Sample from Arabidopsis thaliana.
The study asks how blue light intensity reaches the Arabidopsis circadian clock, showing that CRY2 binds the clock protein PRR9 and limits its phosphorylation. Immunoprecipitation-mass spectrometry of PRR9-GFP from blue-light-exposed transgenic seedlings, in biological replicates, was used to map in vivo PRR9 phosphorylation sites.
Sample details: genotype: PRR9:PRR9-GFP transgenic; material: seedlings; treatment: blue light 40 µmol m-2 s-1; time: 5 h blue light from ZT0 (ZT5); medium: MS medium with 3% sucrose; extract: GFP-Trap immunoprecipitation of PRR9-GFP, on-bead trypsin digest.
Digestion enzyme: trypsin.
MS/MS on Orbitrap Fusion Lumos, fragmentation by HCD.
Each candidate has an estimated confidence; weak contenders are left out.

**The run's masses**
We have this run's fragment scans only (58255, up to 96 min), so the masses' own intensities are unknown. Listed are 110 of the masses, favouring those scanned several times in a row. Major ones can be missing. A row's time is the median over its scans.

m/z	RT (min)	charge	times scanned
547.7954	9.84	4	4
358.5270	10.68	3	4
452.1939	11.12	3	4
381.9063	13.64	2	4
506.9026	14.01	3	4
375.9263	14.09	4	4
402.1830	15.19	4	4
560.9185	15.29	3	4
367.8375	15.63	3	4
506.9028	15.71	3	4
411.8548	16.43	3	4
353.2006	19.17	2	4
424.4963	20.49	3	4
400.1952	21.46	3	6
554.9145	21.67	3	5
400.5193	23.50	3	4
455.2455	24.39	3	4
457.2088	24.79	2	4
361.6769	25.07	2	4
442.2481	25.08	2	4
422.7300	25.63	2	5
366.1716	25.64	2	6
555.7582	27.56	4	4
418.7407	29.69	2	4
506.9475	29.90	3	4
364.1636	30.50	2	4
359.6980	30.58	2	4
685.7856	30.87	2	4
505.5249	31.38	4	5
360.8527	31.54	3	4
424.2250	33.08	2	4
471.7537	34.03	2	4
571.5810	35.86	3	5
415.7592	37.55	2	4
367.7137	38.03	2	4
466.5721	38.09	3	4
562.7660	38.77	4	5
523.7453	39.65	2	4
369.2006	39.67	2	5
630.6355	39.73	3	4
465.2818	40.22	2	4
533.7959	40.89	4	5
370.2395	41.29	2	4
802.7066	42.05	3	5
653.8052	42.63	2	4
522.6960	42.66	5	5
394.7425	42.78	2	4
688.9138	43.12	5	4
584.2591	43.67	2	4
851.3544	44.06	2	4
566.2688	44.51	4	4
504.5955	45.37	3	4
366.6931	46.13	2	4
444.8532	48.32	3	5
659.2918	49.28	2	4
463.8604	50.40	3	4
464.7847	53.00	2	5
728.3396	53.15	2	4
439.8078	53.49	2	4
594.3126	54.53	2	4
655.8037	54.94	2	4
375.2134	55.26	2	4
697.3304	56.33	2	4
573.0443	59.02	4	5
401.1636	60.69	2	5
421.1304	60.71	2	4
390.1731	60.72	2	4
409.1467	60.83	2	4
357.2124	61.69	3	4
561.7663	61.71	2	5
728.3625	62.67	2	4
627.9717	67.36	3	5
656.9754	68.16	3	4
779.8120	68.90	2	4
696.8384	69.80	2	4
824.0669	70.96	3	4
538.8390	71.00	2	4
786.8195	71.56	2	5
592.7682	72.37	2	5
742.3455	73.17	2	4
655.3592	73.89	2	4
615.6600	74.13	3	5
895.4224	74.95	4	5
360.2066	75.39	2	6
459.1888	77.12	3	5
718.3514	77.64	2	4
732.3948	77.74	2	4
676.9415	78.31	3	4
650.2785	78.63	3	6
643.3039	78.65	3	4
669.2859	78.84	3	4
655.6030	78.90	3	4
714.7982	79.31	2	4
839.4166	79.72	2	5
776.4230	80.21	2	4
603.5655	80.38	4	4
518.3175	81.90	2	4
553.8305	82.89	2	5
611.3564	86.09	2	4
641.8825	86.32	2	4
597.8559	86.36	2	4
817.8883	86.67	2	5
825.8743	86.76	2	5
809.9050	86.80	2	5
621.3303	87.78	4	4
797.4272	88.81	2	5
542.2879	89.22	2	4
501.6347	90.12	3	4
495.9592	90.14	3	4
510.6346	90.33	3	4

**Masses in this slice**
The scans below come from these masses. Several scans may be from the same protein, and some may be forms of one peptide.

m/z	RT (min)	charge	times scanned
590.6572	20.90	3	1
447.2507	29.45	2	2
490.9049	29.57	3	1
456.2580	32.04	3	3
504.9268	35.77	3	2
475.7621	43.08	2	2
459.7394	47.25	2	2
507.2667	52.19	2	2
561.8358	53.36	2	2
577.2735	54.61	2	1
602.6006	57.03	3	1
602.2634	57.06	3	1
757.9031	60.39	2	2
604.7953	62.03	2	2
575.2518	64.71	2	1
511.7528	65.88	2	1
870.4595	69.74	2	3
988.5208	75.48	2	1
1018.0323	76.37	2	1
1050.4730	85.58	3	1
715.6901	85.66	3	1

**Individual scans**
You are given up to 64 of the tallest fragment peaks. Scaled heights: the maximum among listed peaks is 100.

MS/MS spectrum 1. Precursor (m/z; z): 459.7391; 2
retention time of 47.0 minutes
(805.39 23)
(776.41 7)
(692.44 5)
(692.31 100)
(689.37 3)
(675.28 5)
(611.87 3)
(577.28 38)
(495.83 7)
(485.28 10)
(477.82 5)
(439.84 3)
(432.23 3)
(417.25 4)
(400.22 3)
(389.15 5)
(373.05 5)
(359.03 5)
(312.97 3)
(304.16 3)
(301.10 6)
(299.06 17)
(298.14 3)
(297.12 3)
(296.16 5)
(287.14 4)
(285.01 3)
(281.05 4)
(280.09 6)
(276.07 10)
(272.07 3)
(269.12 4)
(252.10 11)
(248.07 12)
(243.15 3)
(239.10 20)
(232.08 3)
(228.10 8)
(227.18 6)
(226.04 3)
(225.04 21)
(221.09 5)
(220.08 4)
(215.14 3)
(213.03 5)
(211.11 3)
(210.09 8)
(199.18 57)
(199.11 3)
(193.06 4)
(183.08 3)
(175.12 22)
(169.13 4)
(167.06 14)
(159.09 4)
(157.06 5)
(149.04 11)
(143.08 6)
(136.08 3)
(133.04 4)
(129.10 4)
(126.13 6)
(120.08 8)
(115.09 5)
Fragment ions: 133.04 immonium C(cam) | 175.12 y1 | 199.18 a2 | 227.18 b2 | 248.07 int(DC[+57.0215]-CO) | 276.07 int(DC[+57.0215]) | 287.14 y2-NH3 | 304.16 y2 | 389.15 int(IDC[+57.0215]) | 400.22 y3-NH3 | 417.25 y3 | 577.28 y4 | 675.28 y5-NH3 | 692.31 y5 | 805.39 y6
Leading candidate: LIDC[+57.0215]LER
P(correct): 90%
Alternatives: LLDC[+57.0215]LER (5%)
From: DEAD-box ATP-dependent RNA helicase 21 (RH21, P93008) (or a close relative)

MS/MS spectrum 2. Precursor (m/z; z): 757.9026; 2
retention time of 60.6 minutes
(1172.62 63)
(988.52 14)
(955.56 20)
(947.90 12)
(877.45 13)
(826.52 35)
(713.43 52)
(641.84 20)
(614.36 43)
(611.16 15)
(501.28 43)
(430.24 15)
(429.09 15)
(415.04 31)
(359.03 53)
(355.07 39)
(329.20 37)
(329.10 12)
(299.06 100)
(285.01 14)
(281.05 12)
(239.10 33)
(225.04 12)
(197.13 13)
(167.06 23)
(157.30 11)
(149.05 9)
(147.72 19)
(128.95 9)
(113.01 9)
Fragment ions: 197.13 b2-H2O | 329.20 y3 | 430.24 y4 | 501.28 y5 | 614.36 y6 | 641.84 y12-H2O++ | 713.43 y7 | 826.52 y8 | 955.56 y9 | 1172.62 y11
Leading candidate: ITQGC[+57.0215]EIVIATPGR
P(correct): 99%
From: DEAD-box ATP-dependent RNA helicase 21 (RH21, P93008)

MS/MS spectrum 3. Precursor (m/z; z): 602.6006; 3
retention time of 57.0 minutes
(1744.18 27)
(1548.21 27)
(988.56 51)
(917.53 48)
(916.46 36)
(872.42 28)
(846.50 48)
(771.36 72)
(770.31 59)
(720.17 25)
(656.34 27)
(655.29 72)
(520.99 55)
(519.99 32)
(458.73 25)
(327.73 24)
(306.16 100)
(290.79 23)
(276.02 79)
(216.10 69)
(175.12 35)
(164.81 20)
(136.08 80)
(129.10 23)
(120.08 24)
Fragment ions: 120.08 immonium F | 136.08 immonium Y | 175.12 y1 | 306.16 y2 | 655.29 y5 | 656.34 b6 | 770.31 y6 | 771.36 b7 | 872.42 b8
Leading candidate: VREEAADTYDSFDMR at M+1
P(correct): 99%
From: DEAD-box ATP-dependent RNA helicase 21 (RH21, P93008)

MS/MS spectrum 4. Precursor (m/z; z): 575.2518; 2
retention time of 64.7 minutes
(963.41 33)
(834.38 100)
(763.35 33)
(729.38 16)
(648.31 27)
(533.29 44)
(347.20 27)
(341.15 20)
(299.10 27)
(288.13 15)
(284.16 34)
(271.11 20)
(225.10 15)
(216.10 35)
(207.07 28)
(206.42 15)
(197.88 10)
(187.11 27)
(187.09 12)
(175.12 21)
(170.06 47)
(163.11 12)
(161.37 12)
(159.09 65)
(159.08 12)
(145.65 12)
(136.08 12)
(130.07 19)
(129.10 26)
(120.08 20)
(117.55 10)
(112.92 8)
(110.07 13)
Fragment ions: 159.09 immonium W | 175.12 y1 | 288.13 a2 | 347.20 y3 | 533.29 y4 | 648.31 y5 | 763.35 y6 | 834.38 y7 | 963.41 y8
Leading candidate: WEADDWATR
P(correct): 99%
From: Probable xyloglucan endotransglucosylase/hydrolase protein 7 (XTH7, Q8LER3) (or a close relative)

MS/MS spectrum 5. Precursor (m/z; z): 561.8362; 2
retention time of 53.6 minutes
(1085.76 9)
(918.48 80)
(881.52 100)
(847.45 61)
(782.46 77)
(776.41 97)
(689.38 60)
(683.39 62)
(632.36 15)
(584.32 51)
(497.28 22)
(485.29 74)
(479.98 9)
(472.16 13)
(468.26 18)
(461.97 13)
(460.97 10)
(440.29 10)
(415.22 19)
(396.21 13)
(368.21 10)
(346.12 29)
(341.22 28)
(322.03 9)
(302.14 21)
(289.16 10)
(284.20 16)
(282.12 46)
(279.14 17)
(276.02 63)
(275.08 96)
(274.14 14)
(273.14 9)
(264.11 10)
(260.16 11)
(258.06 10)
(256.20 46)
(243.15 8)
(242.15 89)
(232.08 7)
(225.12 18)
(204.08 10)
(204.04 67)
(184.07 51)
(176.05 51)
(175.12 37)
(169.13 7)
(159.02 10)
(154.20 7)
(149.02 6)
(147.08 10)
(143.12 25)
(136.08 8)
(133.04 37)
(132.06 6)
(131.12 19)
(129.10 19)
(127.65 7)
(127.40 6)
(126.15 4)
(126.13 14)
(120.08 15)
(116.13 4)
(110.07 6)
Fragment ions: 175.12 y1 | 225.12 b2-NH3 | 242.15 b2 | 341.22 b3 | 440.29 b4 | 497.28 y5 | 584.32 y6 | 683.39 y7 | 782.46 y8 | 881.52 y9
Leading candidate: IQVVVSPPGAR
P(correct): 99%
From: hypothetical protein (At3g13940, A0A7G2EPU5)

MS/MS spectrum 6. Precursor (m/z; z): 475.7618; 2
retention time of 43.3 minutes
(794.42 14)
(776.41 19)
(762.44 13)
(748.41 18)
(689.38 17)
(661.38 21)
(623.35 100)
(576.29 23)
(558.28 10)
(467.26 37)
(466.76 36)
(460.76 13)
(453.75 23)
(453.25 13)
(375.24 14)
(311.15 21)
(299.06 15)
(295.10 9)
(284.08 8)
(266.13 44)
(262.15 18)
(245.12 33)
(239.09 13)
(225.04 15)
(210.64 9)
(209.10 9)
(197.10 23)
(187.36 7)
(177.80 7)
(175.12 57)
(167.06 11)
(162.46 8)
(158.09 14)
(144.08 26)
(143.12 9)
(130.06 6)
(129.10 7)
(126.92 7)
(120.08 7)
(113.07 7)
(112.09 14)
Fragment ions: 112.09 immonium R-NH3 | 120.08 immonium F | 144.08 a1 | 158.09 y1-NH3 | 175.12 y1 | 245.12 y2-NH3 | 262.15 y2 | 311.15 b2-NH3 | 375.24 y3 | 466.76 p-H2O++ | 467.26 p-H2O++ M+1 | 558.28 b4-H2O | 576.29 b4 | 623.35 y5 | 661.38 a5 | 689.38 b5 | 748.41 a6 | 762.44 y6-NH3 | 776.41 b6
Leading candidate: [+57.0215]-NRTFISR
P(correct): 55%
From: Ubiquitin-like protease family profile domain-containing protein (AXX17_ATUG01850, A0A178U605), if the peptide is right

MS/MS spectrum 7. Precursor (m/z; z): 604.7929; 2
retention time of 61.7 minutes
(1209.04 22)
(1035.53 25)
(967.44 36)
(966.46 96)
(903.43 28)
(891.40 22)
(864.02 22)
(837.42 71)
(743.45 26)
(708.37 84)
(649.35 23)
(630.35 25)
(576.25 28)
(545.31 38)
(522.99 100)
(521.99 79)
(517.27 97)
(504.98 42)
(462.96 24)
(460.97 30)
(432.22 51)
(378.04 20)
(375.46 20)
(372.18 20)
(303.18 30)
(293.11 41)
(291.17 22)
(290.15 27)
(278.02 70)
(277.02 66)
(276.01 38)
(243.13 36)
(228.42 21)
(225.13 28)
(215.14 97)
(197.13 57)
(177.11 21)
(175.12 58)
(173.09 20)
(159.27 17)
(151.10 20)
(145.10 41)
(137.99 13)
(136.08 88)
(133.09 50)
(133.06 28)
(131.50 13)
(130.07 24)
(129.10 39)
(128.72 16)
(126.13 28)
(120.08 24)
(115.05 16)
Fragment ions: 136.08 immonium Y | 175.12 y1 | 215.14 a2 | 225.13 b2-H2O | 243.13 b2 | 303.18 y2 | 372.18 b3 | 432.22 y3 | 545.31 y4 | 708.37 y5 | 837.42 y6 | 966.46 y7
Leading candidate: ELEEYLEQR
P(correct): 99%
From: Uncharacterized protein (At5g63700, A0A178U8L2)

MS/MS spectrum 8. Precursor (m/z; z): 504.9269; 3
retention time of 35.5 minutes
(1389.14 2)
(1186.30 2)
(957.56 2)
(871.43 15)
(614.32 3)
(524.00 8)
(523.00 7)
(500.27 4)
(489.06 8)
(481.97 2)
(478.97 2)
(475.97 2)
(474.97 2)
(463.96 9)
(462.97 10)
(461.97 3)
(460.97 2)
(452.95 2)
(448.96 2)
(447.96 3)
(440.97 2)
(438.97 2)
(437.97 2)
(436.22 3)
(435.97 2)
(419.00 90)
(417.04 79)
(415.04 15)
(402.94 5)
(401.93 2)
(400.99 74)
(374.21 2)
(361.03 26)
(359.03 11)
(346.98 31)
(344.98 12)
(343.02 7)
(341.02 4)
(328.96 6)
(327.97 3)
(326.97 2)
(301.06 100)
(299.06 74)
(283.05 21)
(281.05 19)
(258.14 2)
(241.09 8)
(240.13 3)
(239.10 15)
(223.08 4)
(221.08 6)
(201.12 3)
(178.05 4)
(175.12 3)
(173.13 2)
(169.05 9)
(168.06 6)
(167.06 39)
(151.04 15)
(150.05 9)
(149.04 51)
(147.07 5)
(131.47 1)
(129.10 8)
Fragment ions: 175.12 y1 | 258.14 a3 | 374.21 y3 | 436.22 y8++ | 500.27 y9++ | 614.32 y11++ | 871.43 y8
Leading candidate: DGIVEKPEEAAAQR
P(correct): 90%
From: DEAD-box ATP-dependent RNA helicase 21 (RH21, P93008)

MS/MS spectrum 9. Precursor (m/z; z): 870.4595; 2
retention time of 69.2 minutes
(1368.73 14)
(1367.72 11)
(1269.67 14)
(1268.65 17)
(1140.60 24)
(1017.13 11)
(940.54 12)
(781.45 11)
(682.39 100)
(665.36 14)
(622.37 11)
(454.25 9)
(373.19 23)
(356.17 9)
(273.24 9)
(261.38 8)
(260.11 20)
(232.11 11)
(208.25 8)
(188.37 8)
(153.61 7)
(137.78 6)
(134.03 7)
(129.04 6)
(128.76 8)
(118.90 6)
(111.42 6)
Fragment ions: 232.11 a2 | 260.11 b2 | 356.17 b3-NH3 | 373.19 b3 | 454.25 b4-H2O | 665.36 y6-NH3 | 682.39 y6 | 781.45 y7 | 1140.60 y11 | 1268.65 y12 | 1367.72 y13 | 1368.73 y13 M+1
Leading candidate: QMLVQSNSAVPPELAR
P(correct): 90%
From: DEAD-box ATP-dependent RNA helicase 21 (RH21, P93008)

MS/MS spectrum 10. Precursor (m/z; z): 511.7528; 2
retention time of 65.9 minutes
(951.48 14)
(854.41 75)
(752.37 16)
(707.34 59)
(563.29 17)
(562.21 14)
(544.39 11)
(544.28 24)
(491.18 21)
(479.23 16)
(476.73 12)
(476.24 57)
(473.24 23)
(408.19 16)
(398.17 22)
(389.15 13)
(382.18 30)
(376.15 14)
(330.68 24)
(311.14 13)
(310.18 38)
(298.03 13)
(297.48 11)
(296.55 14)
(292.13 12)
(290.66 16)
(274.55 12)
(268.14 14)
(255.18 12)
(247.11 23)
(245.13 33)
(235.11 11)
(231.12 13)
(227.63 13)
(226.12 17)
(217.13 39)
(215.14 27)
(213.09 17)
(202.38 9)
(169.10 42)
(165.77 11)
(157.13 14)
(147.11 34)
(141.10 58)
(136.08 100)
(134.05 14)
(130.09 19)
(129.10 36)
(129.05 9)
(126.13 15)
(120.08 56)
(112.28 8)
Fragment ions: 120.08 immonium F | 129.10 y1-H2O | 130.09 y1-NH3 | 136.08 immonium Y | 141.10 a2 | 147.11 y1 | 169.10 b2 | 217.13 int(PF-CO) | 235.11 int(YA) | 245.13 int(PF) | 310.18 y2 | 311.14 int(FY) | 382.18 int(FYA) | 398.17 int(YAY) | 408.19 int(PFY) | 473.24 y3 | 476.24 y7++ | 479.23 b4 | 544.28 y4 | 707.34 y5 | 854.41 y6
Leading candidate: APFYAYYK
P(correct): 99%
From: Probable xyloglucan endotransglucosylase/hydrolase protein 7 (XTH7, Q8LER3) (or a close relative)

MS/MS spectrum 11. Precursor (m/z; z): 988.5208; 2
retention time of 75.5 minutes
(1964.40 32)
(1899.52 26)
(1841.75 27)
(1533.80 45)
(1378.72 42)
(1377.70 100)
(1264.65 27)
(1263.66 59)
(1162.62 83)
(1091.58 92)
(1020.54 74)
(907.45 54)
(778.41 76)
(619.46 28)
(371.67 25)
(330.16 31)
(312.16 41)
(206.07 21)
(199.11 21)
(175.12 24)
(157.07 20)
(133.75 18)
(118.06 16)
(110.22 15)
Fragment ions: 175.12 y1 | 312.16 b3-H2O | 330.16 b3 | 778.41 y8 | 907.45 y9 | 1020.54 y10 | 1091.58 y11 | 1162.62 y12 | 1263.66 y13 | 1377.70 y14 | 1533.80 y16
Leading candidate: LSELGVNTAALEGTSSTVAR
P(correct): 99%
From: hypothetical protein (At3g13940, A0A7G2EPU5)

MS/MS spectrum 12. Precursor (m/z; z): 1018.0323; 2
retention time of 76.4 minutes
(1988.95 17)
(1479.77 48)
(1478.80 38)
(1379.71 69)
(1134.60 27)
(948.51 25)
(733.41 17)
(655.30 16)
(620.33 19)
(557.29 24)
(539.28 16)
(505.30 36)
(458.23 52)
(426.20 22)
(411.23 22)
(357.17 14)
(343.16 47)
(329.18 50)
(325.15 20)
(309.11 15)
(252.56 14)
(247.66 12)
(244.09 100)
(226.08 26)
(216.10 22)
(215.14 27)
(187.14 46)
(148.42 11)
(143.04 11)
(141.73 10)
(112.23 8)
Fragment ions: 187.14 a2 | 215.14 b2 | 216.10 int(NT) | 226.08 int(NE-H2O) | 244.09 int(NE) | 325.15 int(NEV-H2O) | 329.18 b3 | 343.16 int(NEV) | 458.23 b4 | 505.30 y5 | 539.28 b5-H2O | 557.29 b5 | 620.33 y6 | 733.41 y7 | 948.51 y9 | 1134.60 y11 | 1379.71 y14 | 1478.80 y15
Leading candidate: TINEVVGSTSVNTLDSSIAK
P(correct): 99%
From: DEAD-box ATP-dependent RNA helicase 21 (RH21, P93008)

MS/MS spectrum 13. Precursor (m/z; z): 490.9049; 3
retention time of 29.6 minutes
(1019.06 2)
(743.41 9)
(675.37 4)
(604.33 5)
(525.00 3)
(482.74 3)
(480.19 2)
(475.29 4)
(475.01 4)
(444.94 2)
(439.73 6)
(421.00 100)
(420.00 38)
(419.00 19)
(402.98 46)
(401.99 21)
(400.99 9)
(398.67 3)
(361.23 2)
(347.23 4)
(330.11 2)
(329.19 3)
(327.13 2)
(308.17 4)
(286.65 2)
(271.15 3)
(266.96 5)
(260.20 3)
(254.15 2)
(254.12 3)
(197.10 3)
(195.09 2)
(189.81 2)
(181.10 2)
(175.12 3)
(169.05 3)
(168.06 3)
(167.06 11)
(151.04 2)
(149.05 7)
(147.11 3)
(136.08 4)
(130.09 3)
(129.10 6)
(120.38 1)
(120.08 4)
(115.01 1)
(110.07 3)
Fragment ions: 110.07 immonium H | 129.10 y1-H2O | 130.09 y1-NH3 | 147.11 y1 | 260.20 y2 | 308.17 b3 | 329.19 y6-H2O++ | 347.23 y3 | 398.67 b7++ | 475.29 y4 | 604.33 y5 | 675.37 y6
Leading candidate: LGHVNC[+57.0215]DAEQSIK
P(correct): 90%
From: Protein disulfide-isomerase like 2-2 (PDIL2-2, Q9MAU6)

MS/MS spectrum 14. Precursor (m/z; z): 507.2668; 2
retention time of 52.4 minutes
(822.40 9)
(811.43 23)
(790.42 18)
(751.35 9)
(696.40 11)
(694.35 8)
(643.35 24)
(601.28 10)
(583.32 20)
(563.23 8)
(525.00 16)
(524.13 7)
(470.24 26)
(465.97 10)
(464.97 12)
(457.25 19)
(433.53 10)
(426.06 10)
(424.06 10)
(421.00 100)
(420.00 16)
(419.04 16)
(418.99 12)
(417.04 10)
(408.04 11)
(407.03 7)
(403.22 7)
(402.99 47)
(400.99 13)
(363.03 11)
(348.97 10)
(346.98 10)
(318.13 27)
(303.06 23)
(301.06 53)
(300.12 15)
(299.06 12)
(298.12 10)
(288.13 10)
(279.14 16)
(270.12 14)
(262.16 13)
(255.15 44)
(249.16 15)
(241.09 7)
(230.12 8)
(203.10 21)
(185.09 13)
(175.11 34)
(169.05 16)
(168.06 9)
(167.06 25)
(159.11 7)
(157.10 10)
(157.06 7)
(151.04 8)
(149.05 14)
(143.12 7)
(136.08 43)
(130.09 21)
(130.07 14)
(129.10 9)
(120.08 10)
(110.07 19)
Fragment ions: 110.07 immonium H | 175.11 a2 | 185.09 b2-H2O | 203.10 b2 | 255.15 y2 | 300.12 b3-H2O | 318.13 b3 | 470.24 y4 | 583.32 y5 | 696.40 y6 | 811.43 y7
Leading candidate: TTDLISQHV
P(correct): 99%
From: DEAD-box ATP-dependent RNA helicase 21 (RH21, P93008)

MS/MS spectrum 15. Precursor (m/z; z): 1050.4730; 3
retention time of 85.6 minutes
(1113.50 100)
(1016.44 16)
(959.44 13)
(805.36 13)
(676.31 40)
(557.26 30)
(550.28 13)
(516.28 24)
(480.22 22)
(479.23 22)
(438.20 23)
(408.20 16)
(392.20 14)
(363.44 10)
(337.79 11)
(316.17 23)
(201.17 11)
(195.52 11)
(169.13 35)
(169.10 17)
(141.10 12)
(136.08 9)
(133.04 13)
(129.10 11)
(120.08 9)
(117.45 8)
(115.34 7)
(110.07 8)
Fragment ions: 120.08 immonium F | 129.10 y1-H2O | 133.04 immonium C(cam) | 136.08 immonium Y | 141.10 a2 | 169.10 b2 | 316.17 b3 | 408.20 int(PFY) | 438.20 int(PGPAD) | 479.23 b4 | 480.22 y9++ | 516.28 y5 | 550.28 b5 | 557.26 y11++ | 676.31 y6 | 805.36 int(PFYAYY) | 959.44 y9 | 1016.44 y10 | 1113.50 y11
Leading candidate: APFYAYYKDFDIEGC[+57.0215]PVPGPADC[+57.0215]PANSK
P(correct): 90%
From: Probable xyloglucan endotransglucosylase/hydrolase protein 7 (XTH7, Q8LER3)

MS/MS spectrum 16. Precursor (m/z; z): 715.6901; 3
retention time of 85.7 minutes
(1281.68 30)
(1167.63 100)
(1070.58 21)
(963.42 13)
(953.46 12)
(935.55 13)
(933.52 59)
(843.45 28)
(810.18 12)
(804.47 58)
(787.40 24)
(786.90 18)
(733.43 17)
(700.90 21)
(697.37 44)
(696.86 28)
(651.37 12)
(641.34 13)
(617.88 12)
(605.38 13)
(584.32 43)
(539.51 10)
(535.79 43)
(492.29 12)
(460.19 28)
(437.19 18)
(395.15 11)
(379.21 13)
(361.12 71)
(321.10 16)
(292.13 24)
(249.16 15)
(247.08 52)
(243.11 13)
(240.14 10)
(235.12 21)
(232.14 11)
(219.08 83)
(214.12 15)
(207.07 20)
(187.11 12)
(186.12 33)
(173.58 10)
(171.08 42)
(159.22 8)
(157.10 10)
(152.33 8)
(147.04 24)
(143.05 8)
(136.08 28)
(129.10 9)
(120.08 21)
Fragment ions: 120.08 immonium F | 136.08 immonium Y | 186.12 int(NV-CO) | 214.12 int(NV) | 219.08 a2 | 232.14 y2 | 235.12 int(PH) | 243.11 int(QN) | 247.08 b2 | 292.13 int(YQ) | 361.12 b3 | 379.21 y3 | 460.19 b4 | 492.29 y4 | 535.79 y9++ | 584.32 y10++ | 605.38 y5 | 641.34 y11++ | 696.86 y12-NH3++ | 697.37 y12-NH3++ M+1 | 733.43 y6 | 786.90 y13++ | 787.40 y13++ M+1 | 804.47 y7 | 843.45 y14++ | 933.52 y8 | 1070.58 y9 | 1167.63 y10 | 1281.68 y11
Leading candidate: DMNVLYQNPHEAQLLFGR
P(correct): 99%
From: DEAD-box ATP-dependent RNA helicase 21 (RH21, P93008)

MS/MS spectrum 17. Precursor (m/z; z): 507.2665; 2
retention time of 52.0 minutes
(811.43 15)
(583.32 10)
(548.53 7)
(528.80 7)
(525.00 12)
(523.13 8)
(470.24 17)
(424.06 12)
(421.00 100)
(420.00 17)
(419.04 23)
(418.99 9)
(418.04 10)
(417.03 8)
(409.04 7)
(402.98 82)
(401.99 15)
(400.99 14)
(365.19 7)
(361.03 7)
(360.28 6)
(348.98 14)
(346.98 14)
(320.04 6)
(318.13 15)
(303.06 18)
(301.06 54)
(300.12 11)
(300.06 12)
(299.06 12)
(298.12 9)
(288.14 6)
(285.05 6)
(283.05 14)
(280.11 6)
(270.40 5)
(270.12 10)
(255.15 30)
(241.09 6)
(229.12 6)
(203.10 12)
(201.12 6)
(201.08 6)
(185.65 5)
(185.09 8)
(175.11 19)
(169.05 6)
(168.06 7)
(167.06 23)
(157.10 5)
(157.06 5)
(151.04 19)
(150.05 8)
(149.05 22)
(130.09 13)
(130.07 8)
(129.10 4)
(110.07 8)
The same precursor as scan 14 and at about the same time. Shared peaks include that scan's b2, b3, y2, y4, y5 and y7.
Fragment ions: 110.07 immonium H | 175.11 a2 | 185.09 b2-H2O | 203.10 b2 | 255.15 y2 | 300.12 b3-H2O | 318.13 b3 | 365.19 y3-H2O | 470.24 y4 | 583.32 y5 | 811.43 y7
Leading candidate: TTDLISQHV
P(correct): 99%
From: DEAD-box ATP-dependent RNA helicase 21 (RH21, P93008)

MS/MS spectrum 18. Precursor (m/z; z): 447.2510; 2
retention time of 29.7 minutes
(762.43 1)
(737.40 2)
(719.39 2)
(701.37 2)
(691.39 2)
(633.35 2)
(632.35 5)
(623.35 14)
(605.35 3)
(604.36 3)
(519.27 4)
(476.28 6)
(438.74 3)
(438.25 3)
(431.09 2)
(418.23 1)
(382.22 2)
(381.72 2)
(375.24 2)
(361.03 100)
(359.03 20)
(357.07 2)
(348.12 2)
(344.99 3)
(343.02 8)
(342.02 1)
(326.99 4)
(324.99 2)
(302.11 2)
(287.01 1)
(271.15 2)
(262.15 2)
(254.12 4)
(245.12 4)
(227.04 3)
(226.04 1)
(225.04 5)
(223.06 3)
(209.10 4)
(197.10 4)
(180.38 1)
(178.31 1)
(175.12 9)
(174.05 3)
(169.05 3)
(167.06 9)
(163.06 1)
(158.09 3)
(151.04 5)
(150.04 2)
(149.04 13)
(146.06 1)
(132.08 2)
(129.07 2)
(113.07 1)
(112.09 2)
Fragment ions: 112.09 immonium R-NH3 | 158.09 y1-NH3 | 175.12 y1 | 245.12 y2-NH3 | 254.12 b2-NH3 | 262.15 y2 | 271.15 b2 | 375.24 y3 | 438.25 p-H2O++ | 438.74 p-NH3++ | 519.27 b4 | 604.36 a5 | 623.35 y5 | 632.35 b5 | 691.39 a6 | 701.37 b6-H2O | 719.39 b6 | 762.43 y6-NH3
Leading candidate: NRTFISR
P(correct): 90%
From: Ubiquitin-like protease family profile domain-containing protein (AXX17_ATUG01850, A0A178U605)

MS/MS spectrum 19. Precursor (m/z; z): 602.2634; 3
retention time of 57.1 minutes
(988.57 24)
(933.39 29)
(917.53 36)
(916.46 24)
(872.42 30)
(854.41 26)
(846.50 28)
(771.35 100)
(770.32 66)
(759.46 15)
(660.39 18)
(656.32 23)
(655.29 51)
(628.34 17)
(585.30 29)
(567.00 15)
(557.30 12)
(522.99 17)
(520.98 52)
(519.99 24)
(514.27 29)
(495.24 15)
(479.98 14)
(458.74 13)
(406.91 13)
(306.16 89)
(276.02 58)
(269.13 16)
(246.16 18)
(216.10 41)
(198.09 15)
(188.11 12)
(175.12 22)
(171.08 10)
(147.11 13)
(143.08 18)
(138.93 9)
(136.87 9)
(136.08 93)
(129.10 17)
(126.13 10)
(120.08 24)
Fragment ions: 120.08 immonium F | 136.08 immonium Y | 143.08 int(AA) | 175.12 y1 | 306.16 y2 | 514.27 b4 | 585.30 b5 | 655.29 y5 | 770.32 y6 | 771.35 b7 | 854.41 b8-H2O | 872.42 b8 | 933.39 y7
Leading candidate: VREEAADTYDSFDMR
P(correct): 99%
From: DEAD-box ATP-dependent RNA helicase 21 (RH21, P93008)

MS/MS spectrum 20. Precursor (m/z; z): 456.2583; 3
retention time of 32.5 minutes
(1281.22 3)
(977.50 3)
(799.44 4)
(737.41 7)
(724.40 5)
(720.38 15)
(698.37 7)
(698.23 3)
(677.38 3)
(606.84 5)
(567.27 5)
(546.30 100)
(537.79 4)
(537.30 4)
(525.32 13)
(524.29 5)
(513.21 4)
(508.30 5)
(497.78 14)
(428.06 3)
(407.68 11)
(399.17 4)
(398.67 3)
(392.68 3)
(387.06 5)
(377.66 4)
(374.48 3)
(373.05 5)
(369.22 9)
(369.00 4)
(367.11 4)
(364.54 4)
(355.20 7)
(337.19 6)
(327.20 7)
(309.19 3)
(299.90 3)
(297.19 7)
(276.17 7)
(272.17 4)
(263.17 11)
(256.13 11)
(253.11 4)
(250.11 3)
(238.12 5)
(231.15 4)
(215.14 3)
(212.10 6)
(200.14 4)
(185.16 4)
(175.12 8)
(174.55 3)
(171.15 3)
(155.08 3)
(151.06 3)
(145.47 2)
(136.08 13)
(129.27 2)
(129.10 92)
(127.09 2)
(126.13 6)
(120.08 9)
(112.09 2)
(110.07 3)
Fragment ions: 112.09 immonium R-NH3 | 120.08 immonium F | 127.09 int(PG-CO) | 155.08 int(PG) | 175.12 y1 | 238.12 int(PGT-H2O) | 256.13 int(PGT) | 263.17 y4++ | 272.17 y2 | 276.17 b2 | 355.20 int(PGTV) | 364.54 y10+++ | 369.22 y3 | 497.78 y9++ | 508.30 y4-NH3 | 525.32 y4 | 537.30 y10-H2O++ | 537.79 y10-NH3++ | 546.30 y10++ | 720.38 y6-NH3 | 737.41 y6
Leading candidate: FKPGTVPDRPPR
P(correct): 99%
From: DEAD-box ATP-dependent RNA helicase 21 (RH21, P93008)

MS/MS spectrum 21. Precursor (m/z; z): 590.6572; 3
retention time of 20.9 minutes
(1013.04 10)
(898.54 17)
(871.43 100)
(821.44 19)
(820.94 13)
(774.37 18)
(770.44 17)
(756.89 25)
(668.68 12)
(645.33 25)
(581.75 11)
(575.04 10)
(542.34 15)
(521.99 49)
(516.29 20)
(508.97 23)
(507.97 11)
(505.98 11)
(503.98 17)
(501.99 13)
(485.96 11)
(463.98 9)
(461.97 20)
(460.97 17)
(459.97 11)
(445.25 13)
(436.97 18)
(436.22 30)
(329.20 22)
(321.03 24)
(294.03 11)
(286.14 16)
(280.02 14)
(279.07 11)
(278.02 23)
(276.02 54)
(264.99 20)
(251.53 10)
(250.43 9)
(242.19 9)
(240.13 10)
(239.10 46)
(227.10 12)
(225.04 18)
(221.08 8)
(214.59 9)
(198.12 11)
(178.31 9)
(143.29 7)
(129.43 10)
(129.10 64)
Fragment ions: 129.10 b2++ | 286.14 int(DGI) | 436.22 y8++ | 445.25 y4 | 516.29 y5 | 542.34 b5 | 645.33 y6 | 756.89 y14++ | 770.44 b7 | 774.37 y7 | 820.94 y15++ | 821.44 y15++ M+1 | 871.43 y8 | 898.54 b8
Leading candidate: KKDGIVEKPEEAAAQR at M+1
P(correct): 99%
From: DEAD-box ATP-dependent RNA helicase 21 (RH21, P93008)

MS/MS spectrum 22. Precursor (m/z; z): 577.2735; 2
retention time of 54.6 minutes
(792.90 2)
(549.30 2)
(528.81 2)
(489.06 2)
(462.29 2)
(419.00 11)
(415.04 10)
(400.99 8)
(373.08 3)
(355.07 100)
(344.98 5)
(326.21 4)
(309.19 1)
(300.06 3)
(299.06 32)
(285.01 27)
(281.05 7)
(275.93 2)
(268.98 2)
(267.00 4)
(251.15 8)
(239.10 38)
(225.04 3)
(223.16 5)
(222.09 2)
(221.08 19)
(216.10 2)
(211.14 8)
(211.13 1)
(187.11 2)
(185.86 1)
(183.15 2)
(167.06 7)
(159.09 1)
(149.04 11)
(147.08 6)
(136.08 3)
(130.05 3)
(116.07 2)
Fragment ions: nothing assigned
Leading candidate: no confident match

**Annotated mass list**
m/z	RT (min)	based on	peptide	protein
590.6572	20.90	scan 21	KKDGIVEKPEEAAAQR at M+1	RH21
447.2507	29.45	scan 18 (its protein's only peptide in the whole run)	NRTFISR	Ubiquitin-like protease family profile domain-containing protein (A0A178U605) (rests on one peptide)
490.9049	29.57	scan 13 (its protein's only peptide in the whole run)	LGHVNC[+57.0215]DAEQSIK	PDIL2-2 (rests on one peptide)
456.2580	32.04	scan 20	FKPGTVPDRPPR	RH21
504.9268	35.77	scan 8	DGIVEKPEEAAAQR	RH21
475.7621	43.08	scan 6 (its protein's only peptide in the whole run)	[+57.0215]-NRTFISR (uncertain)	Ubiquitin-like protease family profile domain-containing protein (A0A178U605), if the peptide is right (rests on one peptide)
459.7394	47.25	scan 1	LIDC[+57.0215]LER	RH21 (or a close relative)
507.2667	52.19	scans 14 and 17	TTDLISQHV	RH21
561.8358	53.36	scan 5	IQVVVSPPGAR	hypothetical protein (A0A7G2EPU5)
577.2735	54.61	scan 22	unknown	-
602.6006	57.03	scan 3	VREEAADTYDSFDMR at M+1	RH21
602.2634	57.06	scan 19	VREEAADTYDSFDMR	RH21
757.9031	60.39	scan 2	ITQGC[+57.0215]EIVIATPGR	RH21
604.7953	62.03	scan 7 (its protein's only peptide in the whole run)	ELEEYLEQR	Uncharacterized protein (A0A178U8L2) (rests on one peptide)
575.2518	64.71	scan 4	WEADDWATR	XTH7 (or a close relative)
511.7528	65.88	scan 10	APFYAYYK	XTH7 (or a close relative)
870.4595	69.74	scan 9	QMLVQSNSAVPPELAR	RH21
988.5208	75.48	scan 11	LSELGVNTAALEGTSSTVAR	hypothetical protein (A0A7G2EPU5)
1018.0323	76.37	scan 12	TINEVVGSTSVNTLDSSIAK	RH21
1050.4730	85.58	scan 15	APFYAYYKDFDIEGC[+57.0215]PVPGPADC[+57.0215]PANSK	XTH7
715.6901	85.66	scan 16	DMNVLYQNPHEAQLLFGR	RH21

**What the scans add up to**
- Scans 1, 2, 3, 8, 9, 12, 14, 16, 17, 19, 20 and 21: 10 peptides of DEAD-box ATP-dependent RNA helicase 21 (RH21, P93008). These scans cover residues 4-23, 199-216, 244-274, 436-456, 547-555, 693-708 and 714-725 of its 733 residues. 1 of the peptides could also come from a close relative.
- Scans 4, 10 and 15: 3 peptides of Probable xyloglucan endotransglucosylase/hydrolase protein 7 (XTH7, Q8LER3). These scans cover residues 198-206 and 217-244 of its 293 residues. 2 of the peptides could also come from a close relative.
- Scans 5 and 11: 2 peptides of hypothetical protein (At3g13940, A0A7G2EPU5). These scans cover residues 103-113 and 223-242 of its 442 residues.